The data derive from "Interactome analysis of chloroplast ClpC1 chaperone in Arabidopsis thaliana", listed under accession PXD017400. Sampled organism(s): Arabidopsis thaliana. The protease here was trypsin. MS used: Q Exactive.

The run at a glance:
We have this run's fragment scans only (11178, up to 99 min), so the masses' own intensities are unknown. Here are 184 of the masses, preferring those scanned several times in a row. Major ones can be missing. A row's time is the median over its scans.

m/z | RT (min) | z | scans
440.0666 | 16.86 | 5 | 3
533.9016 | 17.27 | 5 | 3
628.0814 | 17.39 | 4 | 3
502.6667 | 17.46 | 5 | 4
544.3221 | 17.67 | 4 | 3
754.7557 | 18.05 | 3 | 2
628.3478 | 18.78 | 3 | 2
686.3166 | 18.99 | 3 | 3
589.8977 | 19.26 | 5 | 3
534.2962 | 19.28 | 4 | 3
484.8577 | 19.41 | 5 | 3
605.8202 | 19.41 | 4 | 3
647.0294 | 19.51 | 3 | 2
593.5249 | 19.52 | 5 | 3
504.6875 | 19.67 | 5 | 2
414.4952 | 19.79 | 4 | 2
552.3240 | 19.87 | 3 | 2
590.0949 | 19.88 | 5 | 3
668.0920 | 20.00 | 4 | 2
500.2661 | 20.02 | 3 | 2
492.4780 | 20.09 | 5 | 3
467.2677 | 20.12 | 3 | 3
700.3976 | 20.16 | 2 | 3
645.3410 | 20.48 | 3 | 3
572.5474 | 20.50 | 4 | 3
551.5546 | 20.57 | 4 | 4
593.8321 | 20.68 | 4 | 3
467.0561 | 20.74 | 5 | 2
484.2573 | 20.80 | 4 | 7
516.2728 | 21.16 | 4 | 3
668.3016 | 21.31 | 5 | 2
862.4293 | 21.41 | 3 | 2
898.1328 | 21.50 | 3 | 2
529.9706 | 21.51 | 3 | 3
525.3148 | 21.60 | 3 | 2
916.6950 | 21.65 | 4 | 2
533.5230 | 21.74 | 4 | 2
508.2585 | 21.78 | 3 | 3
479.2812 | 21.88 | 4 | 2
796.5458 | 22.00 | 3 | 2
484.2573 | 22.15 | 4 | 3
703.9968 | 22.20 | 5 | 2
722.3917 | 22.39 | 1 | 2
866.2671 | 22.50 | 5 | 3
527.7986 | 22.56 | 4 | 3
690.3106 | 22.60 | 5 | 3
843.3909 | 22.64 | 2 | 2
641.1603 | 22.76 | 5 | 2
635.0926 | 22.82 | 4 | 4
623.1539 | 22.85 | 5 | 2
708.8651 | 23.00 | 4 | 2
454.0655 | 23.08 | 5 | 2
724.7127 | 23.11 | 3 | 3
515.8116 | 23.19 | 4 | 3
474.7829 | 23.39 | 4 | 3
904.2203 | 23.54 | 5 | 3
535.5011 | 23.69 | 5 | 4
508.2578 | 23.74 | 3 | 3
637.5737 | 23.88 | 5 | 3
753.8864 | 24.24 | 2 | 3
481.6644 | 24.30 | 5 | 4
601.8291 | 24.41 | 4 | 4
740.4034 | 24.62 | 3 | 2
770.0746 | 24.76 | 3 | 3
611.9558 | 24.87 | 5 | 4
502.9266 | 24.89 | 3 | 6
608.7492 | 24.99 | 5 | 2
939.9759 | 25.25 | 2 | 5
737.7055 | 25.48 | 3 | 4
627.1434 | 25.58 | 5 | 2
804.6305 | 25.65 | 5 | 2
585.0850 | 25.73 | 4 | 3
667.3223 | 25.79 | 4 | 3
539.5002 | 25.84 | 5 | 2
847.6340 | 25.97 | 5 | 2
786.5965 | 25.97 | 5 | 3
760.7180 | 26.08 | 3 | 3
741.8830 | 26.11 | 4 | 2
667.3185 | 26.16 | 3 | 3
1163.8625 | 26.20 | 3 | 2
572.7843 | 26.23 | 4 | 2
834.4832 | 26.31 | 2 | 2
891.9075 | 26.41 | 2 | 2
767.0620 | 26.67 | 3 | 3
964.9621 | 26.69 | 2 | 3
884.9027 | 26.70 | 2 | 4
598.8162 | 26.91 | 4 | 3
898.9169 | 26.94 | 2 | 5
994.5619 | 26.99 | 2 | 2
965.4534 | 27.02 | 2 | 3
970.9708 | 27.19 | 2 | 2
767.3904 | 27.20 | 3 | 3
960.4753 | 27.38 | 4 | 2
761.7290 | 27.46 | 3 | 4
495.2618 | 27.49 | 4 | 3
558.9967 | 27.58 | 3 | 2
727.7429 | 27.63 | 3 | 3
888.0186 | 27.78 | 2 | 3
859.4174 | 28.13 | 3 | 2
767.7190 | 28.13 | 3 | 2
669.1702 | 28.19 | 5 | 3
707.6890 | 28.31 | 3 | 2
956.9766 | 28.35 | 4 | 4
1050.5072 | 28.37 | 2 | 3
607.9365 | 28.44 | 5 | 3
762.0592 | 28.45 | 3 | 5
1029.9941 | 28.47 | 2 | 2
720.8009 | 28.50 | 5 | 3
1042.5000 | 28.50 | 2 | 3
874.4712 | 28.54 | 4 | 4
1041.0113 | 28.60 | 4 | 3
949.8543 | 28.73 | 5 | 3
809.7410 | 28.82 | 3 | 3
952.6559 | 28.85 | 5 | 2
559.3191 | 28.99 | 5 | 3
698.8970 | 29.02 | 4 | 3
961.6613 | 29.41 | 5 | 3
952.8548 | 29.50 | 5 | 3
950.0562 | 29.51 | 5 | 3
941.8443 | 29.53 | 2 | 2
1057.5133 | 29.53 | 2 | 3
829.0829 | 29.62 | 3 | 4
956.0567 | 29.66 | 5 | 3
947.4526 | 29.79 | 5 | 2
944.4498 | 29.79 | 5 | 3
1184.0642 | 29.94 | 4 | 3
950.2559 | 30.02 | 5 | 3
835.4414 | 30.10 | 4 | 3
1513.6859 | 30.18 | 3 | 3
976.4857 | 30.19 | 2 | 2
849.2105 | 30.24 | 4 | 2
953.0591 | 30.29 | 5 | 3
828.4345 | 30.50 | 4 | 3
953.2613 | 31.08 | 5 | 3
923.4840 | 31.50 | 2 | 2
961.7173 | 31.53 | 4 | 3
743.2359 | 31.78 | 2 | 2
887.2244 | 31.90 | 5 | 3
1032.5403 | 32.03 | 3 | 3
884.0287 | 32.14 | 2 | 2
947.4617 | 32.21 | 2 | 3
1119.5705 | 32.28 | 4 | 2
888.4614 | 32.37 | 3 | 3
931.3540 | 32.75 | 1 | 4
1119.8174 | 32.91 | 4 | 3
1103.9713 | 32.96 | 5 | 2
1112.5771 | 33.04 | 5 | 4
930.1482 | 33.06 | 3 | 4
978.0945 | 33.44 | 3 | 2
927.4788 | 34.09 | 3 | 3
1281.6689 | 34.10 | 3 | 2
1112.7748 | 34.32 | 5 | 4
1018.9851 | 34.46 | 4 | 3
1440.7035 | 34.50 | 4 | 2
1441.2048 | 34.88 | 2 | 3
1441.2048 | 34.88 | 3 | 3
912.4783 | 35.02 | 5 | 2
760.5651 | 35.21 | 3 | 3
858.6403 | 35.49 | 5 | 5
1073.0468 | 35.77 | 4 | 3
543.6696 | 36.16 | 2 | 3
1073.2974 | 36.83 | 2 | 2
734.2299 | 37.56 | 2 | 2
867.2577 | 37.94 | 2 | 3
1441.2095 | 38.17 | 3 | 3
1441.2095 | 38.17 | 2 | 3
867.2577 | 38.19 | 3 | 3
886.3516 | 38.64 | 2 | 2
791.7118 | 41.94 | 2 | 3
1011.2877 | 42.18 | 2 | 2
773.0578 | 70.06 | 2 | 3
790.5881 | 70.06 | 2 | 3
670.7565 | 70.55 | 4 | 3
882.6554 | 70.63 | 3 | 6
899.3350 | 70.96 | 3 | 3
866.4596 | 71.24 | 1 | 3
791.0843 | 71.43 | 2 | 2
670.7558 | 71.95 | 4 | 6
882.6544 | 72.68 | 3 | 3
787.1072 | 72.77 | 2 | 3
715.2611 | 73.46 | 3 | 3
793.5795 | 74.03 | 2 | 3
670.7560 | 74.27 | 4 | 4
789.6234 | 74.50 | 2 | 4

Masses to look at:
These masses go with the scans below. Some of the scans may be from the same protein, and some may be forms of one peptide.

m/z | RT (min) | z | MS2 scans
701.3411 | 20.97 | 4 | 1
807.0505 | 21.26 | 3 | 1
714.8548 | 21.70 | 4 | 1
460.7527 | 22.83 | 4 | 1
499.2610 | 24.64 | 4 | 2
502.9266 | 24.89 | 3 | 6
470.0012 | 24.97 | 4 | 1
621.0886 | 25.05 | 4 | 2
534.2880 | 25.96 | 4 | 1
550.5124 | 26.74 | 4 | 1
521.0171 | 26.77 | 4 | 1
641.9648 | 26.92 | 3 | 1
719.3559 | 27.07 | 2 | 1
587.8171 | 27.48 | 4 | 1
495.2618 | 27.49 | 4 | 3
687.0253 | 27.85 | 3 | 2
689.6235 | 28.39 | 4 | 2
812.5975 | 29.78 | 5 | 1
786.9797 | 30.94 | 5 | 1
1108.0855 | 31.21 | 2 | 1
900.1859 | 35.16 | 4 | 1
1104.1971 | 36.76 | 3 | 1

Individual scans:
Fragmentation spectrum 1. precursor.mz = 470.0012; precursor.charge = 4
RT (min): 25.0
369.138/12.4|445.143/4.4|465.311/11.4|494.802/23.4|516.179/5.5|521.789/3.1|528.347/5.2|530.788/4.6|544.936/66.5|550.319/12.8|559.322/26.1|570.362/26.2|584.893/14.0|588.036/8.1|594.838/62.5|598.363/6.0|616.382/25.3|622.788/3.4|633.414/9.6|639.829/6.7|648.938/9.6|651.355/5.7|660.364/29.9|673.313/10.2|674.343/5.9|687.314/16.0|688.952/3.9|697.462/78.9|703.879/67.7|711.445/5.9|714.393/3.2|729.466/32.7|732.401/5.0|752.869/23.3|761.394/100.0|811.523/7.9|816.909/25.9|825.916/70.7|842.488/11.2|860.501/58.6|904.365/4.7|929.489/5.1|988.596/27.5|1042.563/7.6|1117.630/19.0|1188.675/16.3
Peak identities:
| m/z | ion |
|---|---|
| 761.394 | y13++ |
| 825.916 | y14++ |
| 703.879 | y12++ |
| 594.838 | y10++ |
| 860.501 | y7 |
| 729.466 | y6 |
| 660.364 | y11++ |
| 988.596 | y8 |
| 559.322 | y9++ |
| 816.909 | y14-H2O++ |
| 616.382 | y5 |
| 494.802 | y8++ |
| 752.869 | y13-NH3++ |
| 1117.630 | y9 |
| 1188.675 | y10 |
| 550.319 | y9-H2O++ |
| 842.488 | y7-H2O |
| 598.363 | y5-H2O |
| 711.445 | y6-H2O |
| 651.355 | y11-H2O++ |
| 622.788 | b11-NH3++ |
Putative peptide: LLEDSMAEKMLAREIK
Probability correct: 99%

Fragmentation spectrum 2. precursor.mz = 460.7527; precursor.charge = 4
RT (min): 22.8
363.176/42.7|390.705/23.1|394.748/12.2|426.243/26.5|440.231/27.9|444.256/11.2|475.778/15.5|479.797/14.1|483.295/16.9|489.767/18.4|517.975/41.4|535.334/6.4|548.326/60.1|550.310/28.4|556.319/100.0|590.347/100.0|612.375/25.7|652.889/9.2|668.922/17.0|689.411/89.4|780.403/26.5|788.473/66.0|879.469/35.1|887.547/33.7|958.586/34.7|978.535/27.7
Peak identities:
| m/z | ion |
|---|---|
| 556.319 | y15+++ |
| 590.347 | y5 |
| 689.411 | y6 |
| 788.473 | y7 |
| 548.326 | y10++ |
| 363.176 | y3 |
| 517.975 | y14+++ |
| 958.586 | y9 |
| 887.547 | y8 |
| 612.375 | y11++ |
| 668.922 | y12++ |
| 479.797 | y9++ |
| 394.748 | y7++ |
Putative peptide: (ac)-MDSQIKHAVVVKVMGR
Probability correct: 90%
Also possible: MDSQIK(ac)HAVVVKVMGR (10%)
Too few site-determining ions to place the modification firmly.

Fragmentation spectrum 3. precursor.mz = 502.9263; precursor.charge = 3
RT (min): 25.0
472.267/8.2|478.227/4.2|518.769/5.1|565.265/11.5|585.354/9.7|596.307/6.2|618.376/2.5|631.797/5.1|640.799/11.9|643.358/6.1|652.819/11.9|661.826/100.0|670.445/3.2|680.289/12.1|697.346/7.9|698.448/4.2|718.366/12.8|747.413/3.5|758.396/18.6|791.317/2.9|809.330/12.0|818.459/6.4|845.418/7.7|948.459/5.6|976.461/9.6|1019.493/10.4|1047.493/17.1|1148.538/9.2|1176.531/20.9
Peak identities:
| m/z | ion |
|---|---|
| 661.826 | y11++ |
| 718.366 | y12++ |
| 680.289 | y6 |
| 809.330 | y7 |
| 652.819 | y11-H2O++ |
| 565.265 | y5 |
| 585.354 | b5 |
| 472.267 | b4 |
| 596.307 | y10++ |
| 478.227 | y4 |
| 698.448 | b6 |
| 670.445 | a6 |
| 791.317 | y7-H2O |
Putative peptide: AIMRLLEDSMAEK
Probability correct: 99%

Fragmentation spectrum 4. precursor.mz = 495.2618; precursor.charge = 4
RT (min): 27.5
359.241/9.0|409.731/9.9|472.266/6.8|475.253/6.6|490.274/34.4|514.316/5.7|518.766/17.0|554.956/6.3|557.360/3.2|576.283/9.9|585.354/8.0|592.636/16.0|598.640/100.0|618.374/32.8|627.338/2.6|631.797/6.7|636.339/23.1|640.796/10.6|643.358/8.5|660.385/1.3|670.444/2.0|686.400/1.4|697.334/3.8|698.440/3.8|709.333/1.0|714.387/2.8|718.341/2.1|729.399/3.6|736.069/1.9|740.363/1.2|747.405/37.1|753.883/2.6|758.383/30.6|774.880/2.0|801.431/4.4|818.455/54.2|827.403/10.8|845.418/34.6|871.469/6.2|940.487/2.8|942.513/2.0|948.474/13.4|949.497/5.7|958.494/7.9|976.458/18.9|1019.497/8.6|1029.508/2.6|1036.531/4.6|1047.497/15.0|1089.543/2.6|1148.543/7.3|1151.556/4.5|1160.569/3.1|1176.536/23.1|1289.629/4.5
Relative to scan 3, this peptide measures about 471.26 Da heavier. Recurring here: scan 3's b4, b5 and b6. Shifted by that mass: scan 3's y4 to 949.497 (y8 here), y5 to 1036.531 (y9 here), y6 to 1151.556 (y10 here).
Peak identities:
| m/z | ion |
|---|---|
| 598.640 | y15+++ |
| 818.455 | y7 |
| 747.405 | y6 |
| 490.274 | y4 |
| 618.374 | y5 |
| 636.339 | y16+++ |
| 518.766 | y9++ |
| 640.796 | y11++ |
| 576.283 | y10++ |
| 409.731 | y7++ |
| 359.241 | y3 |
| 1019.497 | y9-NH3 |
| 585.354 | b5 |
| 472.266 | b4 |
| 631.797 | y11-H2O++ |
| 475.253 | y8++ |
| 554.956 | y14+++ |
| 514.316 | internal IMRL |
| 949.497 | y8 |
| 1036.531 | y9 |
| 1151.556 | y10 |
| 801.431 | y7-NH3 |
| 698.440 | b6 |
| 697.334 | y12++ |
| 729.399 | y6-H2O |
| 557.360 | a5 |
| 1160.569 | b10 |
| 753.883 | y13++ |
| 942.513 | b8 |
| 670.444 | a6 |
Putative peptide: AIMRLLEDSMAEKMLAR
Probability correct: 99%

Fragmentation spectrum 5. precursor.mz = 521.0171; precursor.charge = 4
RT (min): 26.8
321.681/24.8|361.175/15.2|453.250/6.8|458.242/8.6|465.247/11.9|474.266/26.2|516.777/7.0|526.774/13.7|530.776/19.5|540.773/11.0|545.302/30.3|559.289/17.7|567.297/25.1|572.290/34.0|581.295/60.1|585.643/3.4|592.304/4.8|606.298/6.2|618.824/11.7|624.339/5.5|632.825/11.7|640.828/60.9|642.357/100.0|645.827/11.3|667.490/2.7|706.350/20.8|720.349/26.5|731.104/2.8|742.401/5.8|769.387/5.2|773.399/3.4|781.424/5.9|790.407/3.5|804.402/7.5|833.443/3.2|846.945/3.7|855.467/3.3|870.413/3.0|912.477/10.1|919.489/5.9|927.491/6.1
Peak identities:
| m/z | ion |
|---|---|
| 642.357 | y6 |
| 581.295 | b10++ |
| 572.290 | b10-H2O++ |
| 545.302 | y5 |
| 720.349 | b12++ |
| 474.266 | y4 |
| 321.681 | y6++ |
| 530.776 | b9++ |
| 465.247 | b8++ |
| 645.827 | b11-H2O++ |
| 912.477 | b8-NH3 |
| 804.402 | b14++ |
| 781.424 | b7-NH3 |
| 624.339 | y6-H2O |
| 773.399 | y7 |
Putative peptide: IDRRGSLMMTFMPAIGER
Probability correct: 90%

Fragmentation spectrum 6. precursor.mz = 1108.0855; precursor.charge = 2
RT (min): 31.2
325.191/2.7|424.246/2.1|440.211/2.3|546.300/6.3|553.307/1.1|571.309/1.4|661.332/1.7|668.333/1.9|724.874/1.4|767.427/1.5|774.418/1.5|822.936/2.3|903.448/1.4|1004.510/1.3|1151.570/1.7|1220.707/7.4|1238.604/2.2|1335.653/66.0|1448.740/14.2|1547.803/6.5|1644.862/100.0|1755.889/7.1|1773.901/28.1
Peak identities:
| m/z | ion |
|---|---|
| 1644.862 | y15 |
| 1335.653 | y12 |
| 1773.901 | y16 |
| 1448.740 | y13 |
| 1755.889 | y16-H2O |
| 1547.803 | y14 |
| 546.300 | y5 |
| 325.191 | b4-H2O |
| 822.936 | y15++ |
| 1238.604 | y11 |
| 668.333 | y12++ |
| 661.332 | y6 |
| 1151.570 | y10 |
| 767.427 | b8 |
| 774.418 | y7 |
| 903.448 | y8 |
| 724.874 | y13++ |
| 571.309 | b6 |
| 1004.510 | y9 |
Putative peptide: AALSVEPVLPSFTEIDSGNLR
Probability correct: 99%

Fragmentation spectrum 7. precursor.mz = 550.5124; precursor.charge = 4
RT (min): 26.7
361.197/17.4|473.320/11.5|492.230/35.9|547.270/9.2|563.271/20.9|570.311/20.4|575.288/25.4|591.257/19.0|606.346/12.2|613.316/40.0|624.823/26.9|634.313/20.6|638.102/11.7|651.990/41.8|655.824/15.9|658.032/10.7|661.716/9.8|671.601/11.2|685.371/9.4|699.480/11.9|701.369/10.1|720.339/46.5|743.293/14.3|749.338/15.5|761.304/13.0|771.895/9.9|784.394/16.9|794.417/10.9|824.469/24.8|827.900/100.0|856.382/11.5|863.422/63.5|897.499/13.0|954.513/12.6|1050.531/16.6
Peak identities:
| m/z | ion |
|---|---|
| 827.900 | y13++ |
| 863.422 | y14++ |
| 720.339 | y11++ |
| 651.990 | y16+++ |
| 492.230 | y3 |
| 563.271 | y4 |
| 634.313 | y5 |
| 361.197 | y2 |
| 784.394 | y12++ |
| 655.824 | y10++ |
| 749.338 | y6 |
Putative peptide: NMDLASKEERYIDAAMWR
Probability correct: 99%

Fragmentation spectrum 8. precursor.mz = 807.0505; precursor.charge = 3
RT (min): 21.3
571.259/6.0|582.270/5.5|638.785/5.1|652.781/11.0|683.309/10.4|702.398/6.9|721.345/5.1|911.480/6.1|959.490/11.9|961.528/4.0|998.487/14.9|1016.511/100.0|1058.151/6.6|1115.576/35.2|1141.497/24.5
Peak identities:
| m/z | ion |
|---|---|
| 1016.511 | y10 |
| 1115.576 | y11 |
| 1141.497 | b11 |
| 998.487 | y10-H2O |
| 959.490 | y9 |
| 652.781 | b12++ |
| 683.309 | b7 |
| 702.398 | y6 |
| 571.259 | b11++ |
| 582.270 | b6 |
Putative peptide: NAHSATTWSGQYVGGAEARINTQ
Probability correct: 90%

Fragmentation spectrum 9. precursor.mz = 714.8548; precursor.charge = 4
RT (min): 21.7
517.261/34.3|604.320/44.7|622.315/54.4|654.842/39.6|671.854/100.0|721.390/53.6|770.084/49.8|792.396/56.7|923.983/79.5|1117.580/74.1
Peak identities:
| m/z | ion |
|---|---|
| 671.854 | b12++ |
| 923.983 | b16++ |
| 622.315 | b11++ |
| 721.390 | b13++ |
Putative peptide: DRLKNLQNSSSVVYNKGVETPESYE
Probability correct: 60%

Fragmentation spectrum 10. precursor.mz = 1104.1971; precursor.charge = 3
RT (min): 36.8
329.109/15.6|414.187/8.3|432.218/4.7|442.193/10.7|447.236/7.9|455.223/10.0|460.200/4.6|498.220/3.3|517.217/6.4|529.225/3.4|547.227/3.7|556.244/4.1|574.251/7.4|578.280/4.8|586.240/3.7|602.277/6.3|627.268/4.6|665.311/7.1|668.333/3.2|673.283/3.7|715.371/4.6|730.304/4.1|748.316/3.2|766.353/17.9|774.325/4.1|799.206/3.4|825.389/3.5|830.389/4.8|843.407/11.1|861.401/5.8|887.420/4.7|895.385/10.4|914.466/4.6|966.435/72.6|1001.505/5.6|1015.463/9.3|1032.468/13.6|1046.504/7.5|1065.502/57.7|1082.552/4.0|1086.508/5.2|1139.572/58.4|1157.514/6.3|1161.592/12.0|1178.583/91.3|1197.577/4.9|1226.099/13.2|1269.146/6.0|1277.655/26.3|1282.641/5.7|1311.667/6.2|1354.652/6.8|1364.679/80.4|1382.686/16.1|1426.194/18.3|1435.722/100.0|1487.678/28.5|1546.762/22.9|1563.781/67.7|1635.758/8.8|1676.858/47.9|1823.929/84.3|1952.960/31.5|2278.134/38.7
Peak identities:
| m/z | ion |
|---|---|
| 1435.722 | y13 |
| 1178.583 | y10 |
| 1823.929 | y16 |
| 1364.679 | y12 |
| 966.435 | y8 |
| 1563.781 | y14 |
| 1139.572 | y20++ |
| 1065.502 | y9 |
| 1676.858 | y15 |
| 2278.134 | y20 |
| 1952.960 | y17 |
| 1487.678 | b16 |
| 1277.655 | y11 |
| 1546.762 | y14-NH3 |
| 1426.194 | y27++ |
| 766.353 | y6 |
| 1382.686 | y26++ |
| 329.109 | b4-H2O |
| 442.193 | b5-H2O |
| 895.385 | y7 |
| 447.236 | y3 |
| 665.311 | y5 |
| 602.277 | internal PDLEF |
| 861.401 | b10 |
| 578.280 | y4 |
| 460.200 | b5 |
| 730.304 | b9-H2O |
| 1082.552 | y19-NH3++ |
| 547.227 | b6 |
| 586.240 | b7-H2O |
| 673.283 | b8-H2O |
| 529.225 | b6-H2O |
| 748.316 | b9 |
Putative peptide: DGSSISGSGLGDPDLEFLQASVLVAETSMHYK
Probability correct: 99%

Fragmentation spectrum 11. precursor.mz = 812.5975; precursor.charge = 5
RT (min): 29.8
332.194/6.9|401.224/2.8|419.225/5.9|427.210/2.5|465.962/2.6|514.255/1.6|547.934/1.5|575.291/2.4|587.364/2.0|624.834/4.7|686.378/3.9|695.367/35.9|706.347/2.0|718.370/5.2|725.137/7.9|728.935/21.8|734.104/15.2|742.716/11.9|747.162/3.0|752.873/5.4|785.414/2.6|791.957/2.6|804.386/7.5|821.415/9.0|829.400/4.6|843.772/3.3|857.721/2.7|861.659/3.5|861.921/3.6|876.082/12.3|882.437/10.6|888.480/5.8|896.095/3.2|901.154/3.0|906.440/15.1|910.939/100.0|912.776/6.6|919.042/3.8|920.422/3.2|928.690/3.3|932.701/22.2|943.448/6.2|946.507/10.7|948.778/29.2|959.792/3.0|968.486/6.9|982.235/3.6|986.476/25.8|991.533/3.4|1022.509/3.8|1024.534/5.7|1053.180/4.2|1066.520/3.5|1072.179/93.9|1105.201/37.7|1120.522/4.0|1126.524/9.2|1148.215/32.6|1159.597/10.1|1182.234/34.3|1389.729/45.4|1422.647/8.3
Peak identities:
| m/z | ion |
|---|---|
| 1072.179 | y30+++ |
| 1389.729 | y13 |
| 1105.201 | y31+++ |
| 695.367 | y13++ |
| 1148.215 | y32+++ |
| 948.778 | y26+++ |
| 986.476 | y27+++ |
| 876.082 | y24+++ |
| 946.507 | y9 |
| 821.415 | y15++ |
| 1422.647 | y26++ |
| 332.194 | b3 |
| 968.486 | y17++ |
| 419.225 | b4 |
| 752.873 | y14++ |
| 1053.180 | y29+++ |
| 401.224 | b4-H2O |
| 587.364 | y5 |
| 547.934 | y15+++ |
Putative peptide: FALSPTEVGSLISMGSKDSSEFFHDPSMKSSNAGQVRK
Probability correct: 90%

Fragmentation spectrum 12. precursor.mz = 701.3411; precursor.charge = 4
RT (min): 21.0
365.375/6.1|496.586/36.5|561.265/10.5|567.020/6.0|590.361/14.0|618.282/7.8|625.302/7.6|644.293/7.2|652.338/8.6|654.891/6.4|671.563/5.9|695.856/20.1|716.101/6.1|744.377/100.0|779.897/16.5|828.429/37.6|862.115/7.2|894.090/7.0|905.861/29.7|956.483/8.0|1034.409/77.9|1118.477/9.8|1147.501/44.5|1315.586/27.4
Peak identities:
| m/z | ion |
|---|---|
| 744.377 | y18++ |
| 1034.409 | b9 |
| 1147.501 | b10 |
| 828.429 | y20++ |
| 496.586 | y18+++ |
| 1315.586 | b12 |
| 695.856 | y17++ |
| 779.897 | y19++ |
| 590.361 | y5 |
| 561.265 | b5 |
| 652.338 | y16++ |
| 618.282 | b6 |
Putative peptide: SRTTDGWDDLPAPSGGGGGGGGSAVSSKLR
Probability correct: 90%

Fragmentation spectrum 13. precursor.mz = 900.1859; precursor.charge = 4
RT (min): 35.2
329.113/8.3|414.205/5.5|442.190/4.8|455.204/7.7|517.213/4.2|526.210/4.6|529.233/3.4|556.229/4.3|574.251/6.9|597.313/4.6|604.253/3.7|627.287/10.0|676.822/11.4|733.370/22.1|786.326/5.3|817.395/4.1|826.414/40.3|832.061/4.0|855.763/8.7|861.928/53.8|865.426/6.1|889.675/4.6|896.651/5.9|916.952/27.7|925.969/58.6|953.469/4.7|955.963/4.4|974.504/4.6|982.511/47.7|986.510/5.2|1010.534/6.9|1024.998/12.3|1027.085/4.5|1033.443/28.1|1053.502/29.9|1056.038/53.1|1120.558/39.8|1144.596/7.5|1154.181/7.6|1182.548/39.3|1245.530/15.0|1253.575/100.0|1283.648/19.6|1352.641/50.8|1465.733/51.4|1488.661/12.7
Compared with scan 10, this peptide measures about 287.15 Da heavier. Shifted by that mass: that scan's y4 to 865.426 (y6 here), y6 to 1053.502 (y8 here), y7 to 1182.548 (y9 here), y8 to 1253.575 (y10 here), y9 to 1352.641 (y11 here).
Peak identities:
| m/z | ion |
|---|---|
| 1253.575 | y10 |
| 925.969 | y16++ |
| 861.928 | y15++ |
| 1056.038 | y18++ |
| 1465.733 | y12 |
| 1352.641 | y11 |
| 982.511 | y17++ |
| 826.414 | y14++ |
| 1120.558 | y19++ |
| 1182.548 | y9 |
| 1053.502 | y8 |
| 1033.443 | b12 |
| 916.952 | y16-H2O++ |
| 733.370 | y12++ |
| 1245.530 | b14 |
| 676.822 | y11++ |
| 627.287 | y10++ |
| 855.763 | y22+++ |
| 329.113 | b4-H2O |
| 865.426 | y6 |
| 442.190 | b5-H2O |
| 597.313 | y4 |
| 604.253 | b7 |
| 529.233 | b6-H2O |
Putative peptide: DGSSISGSGLGDPDLEFLQASVLVAETSMHYKMR
Probability correct: 90%

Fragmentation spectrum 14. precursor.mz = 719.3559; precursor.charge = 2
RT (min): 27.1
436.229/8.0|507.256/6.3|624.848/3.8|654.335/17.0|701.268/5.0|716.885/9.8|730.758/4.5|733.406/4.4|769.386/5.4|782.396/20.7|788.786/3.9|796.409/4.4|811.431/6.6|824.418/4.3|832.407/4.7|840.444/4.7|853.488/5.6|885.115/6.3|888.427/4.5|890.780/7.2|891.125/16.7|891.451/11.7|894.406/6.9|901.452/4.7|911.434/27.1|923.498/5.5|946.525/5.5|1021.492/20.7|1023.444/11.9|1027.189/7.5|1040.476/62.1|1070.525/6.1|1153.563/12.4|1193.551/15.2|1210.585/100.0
Peak identities:
| m/z | ion |
|---|---|
| 1210.585 | y10 |
| 1040.476 | y8 |
| 911.434 | y7 |
| 782.396 | y6 |
| 654.335 | y5 |
| 1193.551 | y10-NH3 |
| 1153.563 | y9 |
| 1023.444 | y8-NH3 |
| 436.229 | y3 |
| 894.406 | y7-NH3 |
Putative peptide: NLGIEEQFARFN
Probability correct: 99%

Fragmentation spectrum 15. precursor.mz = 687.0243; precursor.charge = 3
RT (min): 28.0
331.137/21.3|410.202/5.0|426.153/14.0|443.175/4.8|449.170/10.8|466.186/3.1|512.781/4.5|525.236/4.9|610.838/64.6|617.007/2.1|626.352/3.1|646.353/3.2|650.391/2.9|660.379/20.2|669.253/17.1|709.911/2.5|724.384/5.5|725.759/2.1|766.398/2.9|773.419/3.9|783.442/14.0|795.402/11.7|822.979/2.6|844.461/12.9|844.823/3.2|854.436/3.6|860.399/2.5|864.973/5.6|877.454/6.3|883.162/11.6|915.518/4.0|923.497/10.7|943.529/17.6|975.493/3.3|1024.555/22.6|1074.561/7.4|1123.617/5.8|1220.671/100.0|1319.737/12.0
Peak identities:
| m/z | ion |
|---|---|
| 1220.671 | y11 |
| 610.838 | y11++ |
| 1024.555 | y9 |
| 660.379 | y12++ |
| 783.442 | y14++ |
| 1319.737 | y12 |
| 795.402 | y7 |
| 923.497 | y8 |
| 1123.617 | y10 |
| 864.973 | y15++ |
| 525.236 | internal DYFV |
| 512.781 | y9++ |
| 626.352 | internal PVTKAE |
| 709.911 | y13++ |
Putative peptide: TNDYFVVPVTKAEFAVMK
Probability correct: 99%

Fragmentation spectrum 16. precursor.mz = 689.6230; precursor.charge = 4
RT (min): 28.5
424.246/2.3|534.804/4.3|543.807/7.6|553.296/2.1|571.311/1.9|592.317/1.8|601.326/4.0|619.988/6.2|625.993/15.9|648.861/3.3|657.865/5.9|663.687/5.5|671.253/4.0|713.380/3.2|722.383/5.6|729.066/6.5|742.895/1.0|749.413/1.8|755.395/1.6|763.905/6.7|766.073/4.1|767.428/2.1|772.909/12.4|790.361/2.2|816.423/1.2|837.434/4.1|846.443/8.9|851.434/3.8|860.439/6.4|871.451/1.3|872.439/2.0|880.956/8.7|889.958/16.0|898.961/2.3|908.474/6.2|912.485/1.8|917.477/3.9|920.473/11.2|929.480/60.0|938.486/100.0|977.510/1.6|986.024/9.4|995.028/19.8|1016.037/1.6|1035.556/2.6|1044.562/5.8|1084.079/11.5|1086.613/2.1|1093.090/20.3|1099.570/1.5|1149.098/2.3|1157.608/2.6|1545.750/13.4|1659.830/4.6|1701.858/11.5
Compared with scan 6, this peptide measures about 540.31 Da heavier. Shared peaks include scan 6's b6 and b8. Shifted by that mass, divided by the ion's charge: that scan's y5 to 1086.613 (y9 here), y12++ to 938.486 (y16++ here), y13++ to 995.028 (y17++ here), y15++ to 1093.090 (y19++ here).
Peak identities:
| m/z | ion |
|---|---|
| 938.486 | y16++ |
| 929.480 | y16-H2O++ |
| 1093.090 | y19++ |
| 995.028 | y17++ |
| 889.958 | y15++ |
| 625.993 | y16+++ |
| 772.909 | y13++ |
| 1084.079 | y19-H2O++ |
| 986.024 | y17-H2O++ |
| 846.443 | y14++ |
| 880.956 | y15-H2O++ |
| 543.807 | y9++ |
| 763.905 | y13-H2O++ |
| 729.066 | y19+++ |
| 657.865 | y11++ |
| 1044.562 | y18++ |
| 722.383 | y12++ |
| 663.687 | y17+++ |
| 534.804 | y9-H2O++ |
| 837.434 | y14-H2O++ |
| 601.326 | y10++ |
| 648.861 | y11-H2O++ |
| 713.380 | y12-H2O++ |
| 1035.556 | y18-H2O++ |
| 1157.608 | y20++ |
| 1149.098 | y20-NH3++ |
| 1086.613 | y9 |
| 553.296 | b6-H2O |
| 767.428 | b8 |
| 571.311 | b6 |
| 592.317 | y10-H2O++ |
| 749.413 | b8-H2O |
Putative peptide: AALSVEPVLPSFTEIDSGNLRIDRR
Probability correct: 99%

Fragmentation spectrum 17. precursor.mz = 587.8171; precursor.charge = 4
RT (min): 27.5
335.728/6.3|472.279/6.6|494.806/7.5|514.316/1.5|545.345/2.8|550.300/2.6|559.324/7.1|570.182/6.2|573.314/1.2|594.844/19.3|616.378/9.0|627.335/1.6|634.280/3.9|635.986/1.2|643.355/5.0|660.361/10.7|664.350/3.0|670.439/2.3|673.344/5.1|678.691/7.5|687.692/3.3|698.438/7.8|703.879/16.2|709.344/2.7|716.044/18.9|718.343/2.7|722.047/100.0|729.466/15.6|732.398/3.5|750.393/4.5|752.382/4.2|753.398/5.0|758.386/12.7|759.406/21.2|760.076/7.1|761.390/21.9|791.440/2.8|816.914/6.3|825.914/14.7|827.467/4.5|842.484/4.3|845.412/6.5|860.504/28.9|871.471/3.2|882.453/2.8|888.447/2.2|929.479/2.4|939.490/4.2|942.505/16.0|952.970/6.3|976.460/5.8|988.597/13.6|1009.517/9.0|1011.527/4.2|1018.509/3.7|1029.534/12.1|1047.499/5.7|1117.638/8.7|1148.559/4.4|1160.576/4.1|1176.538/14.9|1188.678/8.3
Compared with scan 4, the neutral mass is about 370.22 Da heavier. Recurring here: scan 4's b6, b8 and b10. Moved by the same mass: that scan's y3 to 729.466 (y6 here), y4 to 860.504 (y7 here), y5 to 988.597 (y8 here), y6 to 1117.638 (y9 here), y7 to 1188.678 (y10 here).
Peak identities:
| m/z | ion |
|---|---|
| 722.047 | y18+++ |
| 860.504 | y7 |
| 761.390 | y13++ |
| 594.844 | y10++ |
| 703.879 | y12++ |
| 942.505 | b8 |
| 729.466 | y6 |
| 825.914 | y14++ |
| 988.597 | y8 |
| 1029.534 | b9 |
| 660.361 | y11++ |
| 616.378 | y5 |
| 1117.638 | y9 |
| 1188.678 | y10 |
| 698.438 | b6 |
| 494.806 | y8++ |
| 559.324 | y9++ |
| 816.914 | y14-H2O++ |
| 842.484 | y7-H2O |
| 752.382 | y13-H2O++ |
| 1011.527 | b9-H2O |
| 1160.576 | b10 |
| 545.345 | y4 |
| 882.453 | y15++ |
| 670.439 | a6 |
| 514.316 | internal IMRL |
Putative peptide: AIMRLLEDSMAEKMLAREIK
Probability correct: 99%

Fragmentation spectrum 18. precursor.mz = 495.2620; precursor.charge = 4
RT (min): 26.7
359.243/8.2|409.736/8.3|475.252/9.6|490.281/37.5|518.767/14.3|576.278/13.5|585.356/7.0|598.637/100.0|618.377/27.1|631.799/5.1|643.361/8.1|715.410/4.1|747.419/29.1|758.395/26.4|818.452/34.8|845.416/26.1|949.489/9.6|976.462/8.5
Same precursor as scan 4. The peaks in common include scan 4's y6, y7, y7++, y8, y8++, y9++, y10++ and y15+++.
Peak identities:
| m/z | ion |
|---|---|
| 598.637 | y15+++ |
| 490.281 | y4 |
| 818.452 | y7 |
| 747.419 | y6 |
| 618.377 | y5 |
| 518.767 | y9++ |
| 576.278 | y10++ |
| 475.252 | y8++ |
| 949.489 | y8 |
| 409.736 | y7++ |
| 359.243 | y3 |
| 585.356 | b5 |
| 631.799 | y11-H2O++ |
Putative peptide: AIMRLLEDSMAEKMLAR
Probability correct: 99%

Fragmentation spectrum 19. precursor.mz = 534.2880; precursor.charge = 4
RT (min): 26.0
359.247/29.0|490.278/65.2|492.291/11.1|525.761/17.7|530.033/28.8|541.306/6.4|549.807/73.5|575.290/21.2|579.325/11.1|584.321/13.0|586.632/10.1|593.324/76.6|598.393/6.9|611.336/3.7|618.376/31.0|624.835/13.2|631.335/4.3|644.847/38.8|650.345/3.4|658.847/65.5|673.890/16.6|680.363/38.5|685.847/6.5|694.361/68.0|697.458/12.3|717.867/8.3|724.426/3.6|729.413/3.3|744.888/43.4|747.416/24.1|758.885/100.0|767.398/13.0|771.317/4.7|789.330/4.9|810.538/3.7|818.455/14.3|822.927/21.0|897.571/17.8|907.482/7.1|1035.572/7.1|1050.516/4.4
Against scan 18, the neutral mass is about 156.10 Da heavier. The peaks in common include scan 18's y3, y4, y5, y6 and y7.
Peak identities:
| m/z | ion |
|---|---|
| 758.885 | b13++ |
| 593.324 | b10++ |
| 549.807 | b9++ |
| 694.361 | b12++ |
| 658.847 | b11++ |
| 490.278 | y4 |
| 744.888 | y13-H2O++ |
| 618.376 | y5 |
| 359.247 | y3 |
| 530.033 | precursor-NH3++++ |
| 747.416 | y6 |
| 822.927 | b14++ |
| 818.455 | y7 |
| 584.321 | b10-H2O++ |
| 492.291 | b8++ |
| 685.847 | b12-NH3++ |
| 611.336 | b5-NH3 |
| 724.426 | b6-NH3 |
| 729.413 | y6-H2O |
Putative peptide: RAIMRLLEDSMAEKMLAR
Probability correct: 90%

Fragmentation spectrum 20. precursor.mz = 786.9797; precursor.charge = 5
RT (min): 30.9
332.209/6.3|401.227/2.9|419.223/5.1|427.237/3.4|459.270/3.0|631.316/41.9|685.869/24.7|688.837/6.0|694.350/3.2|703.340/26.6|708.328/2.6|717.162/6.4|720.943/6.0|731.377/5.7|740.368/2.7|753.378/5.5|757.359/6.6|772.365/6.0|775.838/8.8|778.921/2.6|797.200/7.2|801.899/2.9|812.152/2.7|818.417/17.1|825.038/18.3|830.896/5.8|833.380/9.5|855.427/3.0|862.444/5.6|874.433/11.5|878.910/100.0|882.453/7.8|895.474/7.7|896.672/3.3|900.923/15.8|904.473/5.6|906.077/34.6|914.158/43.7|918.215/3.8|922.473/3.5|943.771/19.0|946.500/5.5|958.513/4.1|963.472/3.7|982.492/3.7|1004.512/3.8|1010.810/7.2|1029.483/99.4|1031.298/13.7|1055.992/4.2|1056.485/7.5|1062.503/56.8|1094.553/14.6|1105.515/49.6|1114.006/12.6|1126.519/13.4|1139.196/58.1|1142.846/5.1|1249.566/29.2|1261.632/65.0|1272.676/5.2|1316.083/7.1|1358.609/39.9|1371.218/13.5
Against scan 11, the neutral mass is about 128.09 Da lighter. Recurring here: scan 11's b4. Moved by the same mass, divided by the ion's charge: scan 11's y5 to 459.270 (y4 here), y9 to 818.417 (y8 here), y13 to 1261.632 (y12 here), y13++ to 631.316 (y12++ here), y14++ to 688.837 (y13++ here).
Peak identities:
| m/z | ion |
|---|---|
| 1029.483 | y29+++ |
| 1261.632 | y12 |
| 1139.196 | y32+++ |
| 1062.503 | b21++ |
| 1105.515 | y31+++ |
| 631.316 | y12++ |
| 1358.609 | y25++ |
| 906.077 | y25+++ |
| 1249.566 | y23++ |
| 943.771 | y26+++ |
| 818.417 | y8 |
| 833.380 | y23+++ |
| 1056.485 | y19++ 13C |
| 757.359 | y14++ |
| 688.837 | y13++ |
| 830.896 | y15++ |
| 731.377 | y7 |
| 946.500 | y9 |
| 419.223 | b4 |
| 1055.992 | y19++ |
| 459.270 | y4 |
Putative peptide: FALSPTEVGSLISMGSKDSSEFFHDPSMKSSNAGQVR
Probability correct: 90%

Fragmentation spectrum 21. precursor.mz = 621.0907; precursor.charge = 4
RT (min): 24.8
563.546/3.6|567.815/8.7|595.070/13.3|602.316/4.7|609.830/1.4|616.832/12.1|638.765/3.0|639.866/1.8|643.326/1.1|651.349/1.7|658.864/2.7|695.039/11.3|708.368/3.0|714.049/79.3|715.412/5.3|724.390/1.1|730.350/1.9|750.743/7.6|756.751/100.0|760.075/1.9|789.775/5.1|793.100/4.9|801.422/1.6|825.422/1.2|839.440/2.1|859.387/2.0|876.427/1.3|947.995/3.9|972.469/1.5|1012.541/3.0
Peak identities:
| m/z | ion |
|---|---|
| 756.751 | y20+++ |
| 714.049 | y19+++ |
| 616.832 | precursor-NH3++++ |
| 695.039 | y18+++ |
| 567.815 | y20++++ |
| 715.412 | y12++ |
| 789.775 | y21+++ |
| 602.316 | y10++ |
| 658.864 | y11++ |
| 859.387 | y7-NH3 |
| 730.350 | y6-NH3 |
| 639.866 | b12++ |
| 801.422 | y14++ |
| 972.469 | y8-NH3 |
| 876.427 | y7 |
| 643.326 | y5-NH3 |
Putative peptide: NVKGPVREGDILTLLESEREAR
Probability correct: 90%

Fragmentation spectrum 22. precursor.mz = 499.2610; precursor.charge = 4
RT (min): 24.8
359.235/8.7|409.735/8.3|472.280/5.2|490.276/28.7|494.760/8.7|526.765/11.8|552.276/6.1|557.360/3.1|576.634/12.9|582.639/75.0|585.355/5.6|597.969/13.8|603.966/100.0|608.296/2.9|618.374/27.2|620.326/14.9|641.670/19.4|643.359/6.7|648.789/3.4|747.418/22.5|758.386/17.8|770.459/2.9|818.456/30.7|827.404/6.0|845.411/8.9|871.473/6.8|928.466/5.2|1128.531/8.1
Against scan 18, this peptide measures about 16.00 Da heavier. The peaks in common include scan 18's b5, y3, y4, y5, y6, y7 and y7++. Shifted by that mass, divided by the ion's charge: that scan's y9++ to 526.765, y15+++ to 603.966.
Peak identities:
| m/z | ion |
|---|---|
| 603.966 | y15+++ |
| 818.456 | y7 |
| 490.276 | y4 |
| 618.374 | y5 |
| 747.418 | y6 |
| 641.670 | y16+++ |
| 526.765 | y9++ |
| 494.760 | precursor-H2O++++ |
| 359.235 | y3 |
| 409.735 | y7++ |
| 585.355 | b5 |
| 648.789 | y11++ |
| 557.360 | a5 |
Putative peptide: AIMRLLEDSM(ox)AEKMLAR
Probability correct: 95%

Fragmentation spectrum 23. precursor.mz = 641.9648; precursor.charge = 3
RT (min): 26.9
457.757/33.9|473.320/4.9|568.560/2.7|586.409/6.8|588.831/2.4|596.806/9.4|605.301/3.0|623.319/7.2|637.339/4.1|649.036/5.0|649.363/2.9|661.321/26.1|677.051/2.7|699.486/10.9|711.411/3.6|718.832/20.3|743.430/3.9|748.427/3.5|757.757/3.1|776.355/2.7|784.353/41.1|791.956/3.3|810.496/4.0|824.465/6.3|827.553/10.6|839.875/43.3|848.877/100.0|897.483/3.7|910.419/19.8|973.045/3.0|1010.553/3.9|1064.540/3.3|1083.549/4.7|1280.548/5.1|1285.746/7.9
Peak identities:
| m/z | ion |
|---|---|
| 848.877 | y12++ |
| 839.875 | y12-H2O++ |
| 784.353 | y11++ |
| 457.757 | y6++ |
| 661.321 | y9++ |
| 718.832 | y10++ |
| 596.806 | y8++ |
| 897.483 | y6-NH3 |
Putative peptide: NIEMDEYDFLHWRR
Probability correct: 90%

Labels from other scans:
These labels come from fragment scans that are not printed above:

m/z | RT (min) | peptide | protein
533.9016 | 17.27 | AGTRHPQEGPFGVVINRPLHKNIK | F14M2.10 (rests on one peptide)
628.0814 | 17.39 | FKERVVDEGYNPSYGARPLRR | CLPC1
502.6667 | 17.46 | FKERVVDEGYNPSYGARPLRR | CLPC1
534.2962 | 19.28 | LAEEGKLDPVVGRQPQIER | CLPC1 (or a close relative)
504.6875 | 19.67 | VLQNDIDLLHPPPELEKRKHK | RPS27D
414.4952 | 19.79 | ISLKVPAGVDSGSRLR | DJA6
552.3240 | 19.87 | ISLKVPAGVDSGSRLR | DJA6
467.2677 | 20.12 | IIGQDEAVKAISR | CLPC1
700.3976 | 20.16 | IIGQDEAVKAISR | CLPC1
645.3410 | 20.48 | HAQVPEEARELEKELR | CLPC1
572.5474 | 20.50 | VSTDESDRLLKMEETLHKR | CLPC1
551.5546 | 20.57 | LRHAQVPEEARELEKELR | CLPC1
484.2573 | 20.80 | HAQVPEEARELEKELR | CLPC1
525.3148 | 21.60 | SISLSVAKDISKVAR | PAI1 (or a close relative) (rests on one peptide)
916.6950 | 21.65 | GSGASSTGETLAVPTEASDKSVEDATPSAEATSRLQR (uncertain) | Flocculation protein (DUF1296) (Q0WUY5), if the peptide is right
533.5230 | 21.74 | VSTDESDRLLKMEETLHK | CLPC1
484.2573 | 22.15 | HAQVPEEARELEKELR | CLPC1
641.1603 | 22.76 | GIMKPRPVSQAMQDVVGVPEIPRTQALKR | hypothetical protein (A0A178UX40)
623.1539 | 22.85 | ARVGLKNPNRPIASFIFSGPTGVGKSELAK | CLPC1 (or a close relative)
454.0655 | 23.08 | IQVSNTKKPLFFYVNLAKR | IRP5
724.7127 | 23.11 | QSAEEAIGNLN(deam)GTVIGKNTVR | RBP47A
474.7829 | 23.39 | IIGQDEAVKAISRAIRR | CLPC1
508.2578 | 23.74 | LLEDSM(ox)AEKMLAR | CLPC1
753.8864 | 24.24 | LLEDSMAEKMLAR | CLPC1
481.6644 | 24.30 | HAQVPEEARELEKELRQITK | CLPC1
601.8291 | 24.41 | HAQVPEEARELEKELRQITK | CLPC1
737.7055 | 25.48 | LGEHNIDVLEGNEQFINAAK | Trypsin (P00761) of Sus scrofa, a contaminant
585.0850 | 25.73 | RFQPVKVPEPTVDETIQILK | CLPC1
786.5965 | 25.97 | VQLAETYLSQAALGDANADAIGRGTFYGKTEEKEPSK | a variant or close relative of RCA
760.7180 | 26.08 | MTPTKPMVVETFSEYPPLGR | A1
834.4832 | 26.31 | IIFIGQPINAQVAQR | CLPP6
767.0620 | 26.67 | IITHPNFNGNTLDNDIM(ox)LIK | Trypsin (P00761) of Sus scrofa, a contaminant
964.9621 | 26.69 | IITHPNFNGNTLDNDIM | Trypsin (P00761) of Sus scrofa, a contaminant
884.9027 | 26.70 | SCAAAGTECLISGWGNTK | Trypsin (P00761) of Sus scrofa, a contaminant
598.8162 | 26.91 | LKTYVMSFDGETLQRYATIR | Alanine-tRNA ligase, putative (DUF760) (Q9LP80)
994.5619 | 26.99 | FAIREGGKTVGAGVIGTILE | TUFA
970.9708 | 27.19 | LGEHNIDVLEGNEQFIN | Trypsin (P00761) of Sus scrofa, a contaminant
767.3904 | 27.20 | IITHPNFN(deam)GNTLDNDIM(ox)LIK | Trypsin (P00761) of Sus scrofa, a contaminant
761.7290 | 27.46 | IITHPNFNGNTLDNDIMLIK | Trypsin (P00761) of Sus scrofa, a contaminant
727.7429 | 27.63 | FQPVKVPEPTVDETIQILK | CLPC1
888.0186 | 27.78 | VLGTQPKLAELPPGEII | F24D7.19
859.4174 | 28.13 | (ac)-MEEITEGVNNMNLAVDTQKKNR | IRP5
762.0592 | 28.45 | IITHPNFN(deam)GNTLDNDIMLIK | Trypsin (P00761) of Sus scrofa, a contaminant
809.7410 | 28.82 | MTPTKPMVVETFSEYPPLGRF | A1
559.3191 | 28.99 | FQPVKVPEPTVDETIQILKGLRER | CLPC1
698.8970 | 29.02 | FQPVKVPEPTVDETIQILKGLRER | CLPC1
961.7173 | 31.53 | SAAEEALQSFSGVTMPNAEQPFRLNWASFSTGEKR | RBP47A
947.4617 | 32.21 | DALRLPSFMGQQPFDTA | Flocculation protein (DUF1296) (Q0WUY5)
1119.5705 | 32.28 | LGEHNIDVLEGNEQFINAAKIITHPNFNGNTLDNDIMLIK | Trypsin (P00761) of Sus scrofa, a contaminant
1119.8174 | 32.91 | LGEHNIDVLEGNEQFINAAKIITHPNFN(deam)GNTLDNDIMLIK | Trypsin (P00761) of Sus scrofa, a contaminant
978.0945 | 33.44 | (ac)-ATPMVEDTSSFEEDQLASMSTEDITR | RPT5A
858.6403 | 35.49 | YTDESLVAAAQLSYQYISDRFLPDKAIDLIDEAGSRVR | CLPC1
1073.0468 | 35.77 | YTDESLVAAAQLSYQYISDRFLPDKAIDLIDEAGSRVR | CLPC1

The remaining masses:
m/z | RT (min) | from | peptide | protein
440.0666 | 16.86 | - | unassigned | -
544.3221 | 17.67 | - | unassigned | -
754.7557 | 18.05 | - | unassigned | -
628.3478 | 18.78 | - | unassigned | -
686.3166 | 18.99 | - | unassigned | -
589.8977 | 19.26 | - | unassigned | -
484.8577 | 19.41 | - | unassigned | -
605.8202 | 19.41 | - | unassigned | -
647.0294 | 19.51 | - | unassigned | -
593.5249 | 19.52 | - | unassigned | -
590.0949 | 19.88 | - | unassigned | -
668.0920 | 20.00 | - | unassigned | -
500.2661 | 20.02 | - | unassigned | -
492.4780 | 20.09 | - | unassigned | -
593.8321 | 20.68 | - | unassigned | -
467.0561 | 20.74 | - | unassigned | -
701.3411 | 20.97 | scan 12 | SRTTDGWDDLPAPSGGGGGGGGSAVSSKLR | PDE331
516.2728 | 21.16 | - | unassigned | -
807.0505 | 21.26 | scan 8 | NAHSATTWSGQYVGGAEARINTQ | Streptavidin (P22629) of Streptomyces avidinii, a contaminant
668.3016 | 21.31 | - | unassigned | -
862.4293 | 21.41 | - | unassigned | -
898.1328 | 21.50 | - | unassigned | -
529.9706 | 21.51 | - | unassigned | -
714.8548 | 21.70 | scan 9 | DRLKNLQNSSSVVYNKGVETPESYE (uncertain) | Wound-responsive family protein (Q8GWL4), if the peptide is right
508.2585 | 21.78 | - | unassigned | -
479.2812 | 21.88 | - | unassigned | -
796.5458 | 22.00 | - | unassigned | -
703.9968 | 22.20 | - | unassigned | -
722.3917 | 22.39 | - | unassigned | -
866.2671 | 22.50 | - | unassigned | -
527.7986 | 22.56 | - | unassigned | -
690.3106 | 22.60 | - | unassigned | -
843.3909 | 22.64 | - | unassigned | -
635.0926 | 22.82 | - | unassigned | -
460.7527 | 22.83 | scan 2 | (ac)-MDSQIKHAVVVKVMGR (site uncertain) | RPS28A (or a close relative)
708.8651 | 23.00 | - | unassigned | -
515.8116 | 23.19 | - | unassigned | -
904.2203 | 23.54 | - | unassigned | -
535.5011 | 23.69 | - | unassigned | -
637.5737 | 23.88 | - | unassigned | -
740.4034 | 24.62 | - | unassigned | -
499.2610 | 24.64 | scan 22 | AIMRLLEDSM(ox)AEKMLAR | CLPC1
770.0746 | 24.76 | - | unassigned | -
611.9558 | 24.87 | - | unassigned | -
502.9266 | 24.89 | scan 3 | AIMRLLEDSMAEK | CLPC1 (or a close relative)
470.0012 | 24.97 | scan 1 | LLEDSMAEKMLAREIK | CLPC1
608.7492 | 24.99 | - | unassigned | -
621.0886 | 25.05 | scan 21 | NVKGPVREGDILTLLESEREAR | RPS28A
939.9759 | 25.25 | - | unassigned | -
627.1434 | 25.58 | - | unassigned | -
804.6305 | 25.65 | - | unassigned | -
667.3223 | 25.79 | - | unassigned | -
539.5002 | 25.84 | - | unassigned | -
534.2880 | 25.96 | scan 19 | RAIMRLLEDSMAEKMLAR | CLPC1
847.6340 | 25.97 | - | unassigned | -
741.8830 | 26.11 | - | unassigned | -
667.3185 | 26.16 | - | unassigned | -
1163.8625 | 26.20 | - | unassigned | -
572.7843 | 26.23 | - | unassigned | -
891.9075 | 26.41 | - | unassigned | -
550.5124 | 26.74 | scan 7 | NMDLASKEERYIDAAMWR | Wound-responsive family protein (Q8GWL4)
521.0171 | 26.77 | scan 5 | IDRRGSLMMTFMPAIGER | WHY2
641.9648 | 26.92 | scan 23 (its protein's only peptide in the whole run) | NIEMDEYDFLHWRR | PTAC10 (rests on one peptide)
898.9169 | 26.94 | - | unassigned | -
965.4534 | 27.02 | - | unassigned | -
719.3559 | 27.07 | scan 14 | NLGIEEQFARFN | PDE331
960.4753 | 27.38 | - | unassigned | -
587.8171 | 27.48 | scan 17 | AIMRLLEDSMAEKMLAREIK | CLPC1
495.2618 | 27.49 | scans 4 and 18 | AIMRLLEDSMAEKMLAR | CLPC1
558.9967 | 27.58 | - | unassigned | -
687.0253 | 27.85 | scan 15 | TNDYFVVPVTKAEFAVMK | WHY2
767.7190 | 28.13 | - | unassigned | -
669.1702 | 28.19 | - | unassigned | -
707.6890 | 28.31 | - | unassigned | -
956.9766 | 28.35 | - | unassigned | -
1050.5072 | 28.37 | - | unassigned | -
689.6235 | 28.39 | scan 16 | AALSVEPVLPSFTEIDSGNLRIDRR | WHY2
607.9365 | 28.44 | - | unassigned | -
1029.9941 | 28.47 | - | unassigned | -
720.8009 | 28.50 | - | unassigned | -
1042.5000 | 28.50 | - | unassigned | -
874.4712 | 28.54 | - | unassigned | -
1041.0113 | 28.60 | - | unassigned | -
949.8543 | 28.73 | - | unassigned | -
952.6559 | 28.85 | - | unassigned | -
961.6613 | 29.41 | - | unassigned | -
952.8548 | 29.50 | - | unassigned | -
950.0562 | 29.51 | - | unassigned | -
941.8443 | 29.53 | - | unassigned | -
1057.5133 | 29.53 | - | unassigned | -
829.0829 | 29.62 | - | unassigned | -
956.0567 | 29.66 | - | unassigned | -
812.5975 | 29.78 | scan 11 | FALSPTEVGSLISMGSKDSSEFFHDPSMKSSNAGQVRK | WHY2
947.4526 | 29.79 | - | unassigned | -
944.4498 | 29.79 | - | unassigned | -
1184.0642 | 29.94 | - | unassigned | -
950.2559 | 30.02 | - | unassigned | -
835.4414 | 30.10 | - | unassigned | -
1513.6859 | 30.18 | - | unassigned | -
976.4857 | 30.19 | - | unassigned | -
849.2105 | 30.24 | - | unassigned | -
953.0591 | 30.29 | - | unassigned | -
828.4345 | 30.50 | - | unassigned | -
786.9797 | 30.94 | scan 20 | FALSPTEVGSLISMGSKDSSEFFHDPSMKSSNAGQVR | WHY2
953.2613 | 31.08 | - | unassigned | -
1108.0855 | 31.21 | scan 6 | AALSVEPVLPSFTEIDSGNLR | WHY2
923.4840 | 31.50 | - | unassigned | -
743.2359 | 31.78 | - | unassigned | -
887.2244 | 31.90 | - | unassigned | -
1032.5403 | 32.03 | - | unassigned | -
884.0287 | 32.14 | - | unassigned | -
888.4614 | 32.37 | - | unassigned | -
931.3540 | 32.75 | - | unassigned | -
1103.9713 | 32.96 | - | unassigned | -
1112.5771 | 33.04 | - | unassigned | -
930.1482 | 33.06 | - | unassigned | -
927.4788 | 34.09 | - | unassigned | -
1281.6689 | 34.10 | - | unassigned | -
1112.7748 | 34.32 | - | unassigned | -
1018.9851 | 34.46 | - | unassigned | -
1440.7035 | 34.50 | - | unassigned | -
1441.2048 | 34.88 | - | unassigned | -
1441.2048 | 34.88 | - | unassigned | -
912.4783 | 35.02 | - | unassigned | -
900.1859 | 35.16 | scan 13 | DGSSISGSGLGDPDLEFLQASVLVAETSMHYKMR | Wound-responsive family protein (Q8GWL4)
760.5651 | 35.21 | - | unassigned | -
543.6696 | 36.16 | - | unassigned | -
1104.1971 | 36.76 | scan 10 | DGSSISGSGLGDPDLEFLQASVLVAETSMHYK | Wound-responsive family protein (Q8GWL4)
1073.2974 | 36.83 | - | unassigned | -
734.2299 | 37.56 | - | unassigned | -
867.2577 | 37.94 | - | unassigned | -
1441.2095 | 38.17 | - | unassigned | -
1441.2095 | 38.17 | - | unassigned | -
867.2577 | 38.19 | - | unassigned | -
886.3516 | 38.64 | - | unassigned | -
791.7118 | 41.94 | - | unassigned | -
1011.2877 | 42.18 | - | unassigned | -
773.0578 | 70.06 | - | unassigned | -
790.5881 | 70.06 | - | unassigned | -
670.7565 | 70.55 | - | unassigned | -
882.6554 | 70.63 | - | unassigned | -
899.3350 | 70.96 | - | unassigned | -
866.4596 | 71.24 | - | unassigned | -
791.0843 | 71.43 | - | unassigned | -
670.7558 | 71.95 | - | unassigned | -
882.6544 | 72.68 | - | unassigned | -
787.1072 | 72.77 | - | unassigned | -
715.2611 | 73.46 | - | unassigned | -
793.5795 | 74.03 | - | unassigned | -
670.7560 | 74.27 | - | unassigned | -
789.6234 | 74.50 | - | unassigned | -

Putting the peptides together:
- Scans 1, 3, 4, 17, 18, 19 and 22: 5 peptides of Chaperone protein ClpC1, chloroplastic (CLPC1, Q9FI56). These scans cover residues 870-890 of its 929 residues. 1 of the peptides could also come from a close relative.
- Scans 2 and 21: 2 peptides of Small ribosomal subunit protein eS28z/eS28y (RPS28A, Q9SR73). These scans cover residues 1-16 and 40-61 of its 64 residues. 1 of the peptides could also come from a close relative.
- Scans 5, 6, 11, 15, 16 and 20: 6 peptides of Single-stranded DNA-binding protein WHY2, mitochondrial (WHY2, Q8VYF7). These scans cover residues 65-103, 113-150 and 176-193 of its 238 residues.
- Scans 7, 10 and 13: 3 peptides of Wound-responsive family protein (At5g66050, Q8GWL4). These scans cover residues 67-100 and 298-315 of its 340 residues. Scan 9 may belong here too.
- Scans 12 and 14: 2 peptides of Expressed protein (PDE331, Q9ZU48). These scans cover residues 47-76 and 324-335 of its 720 residues.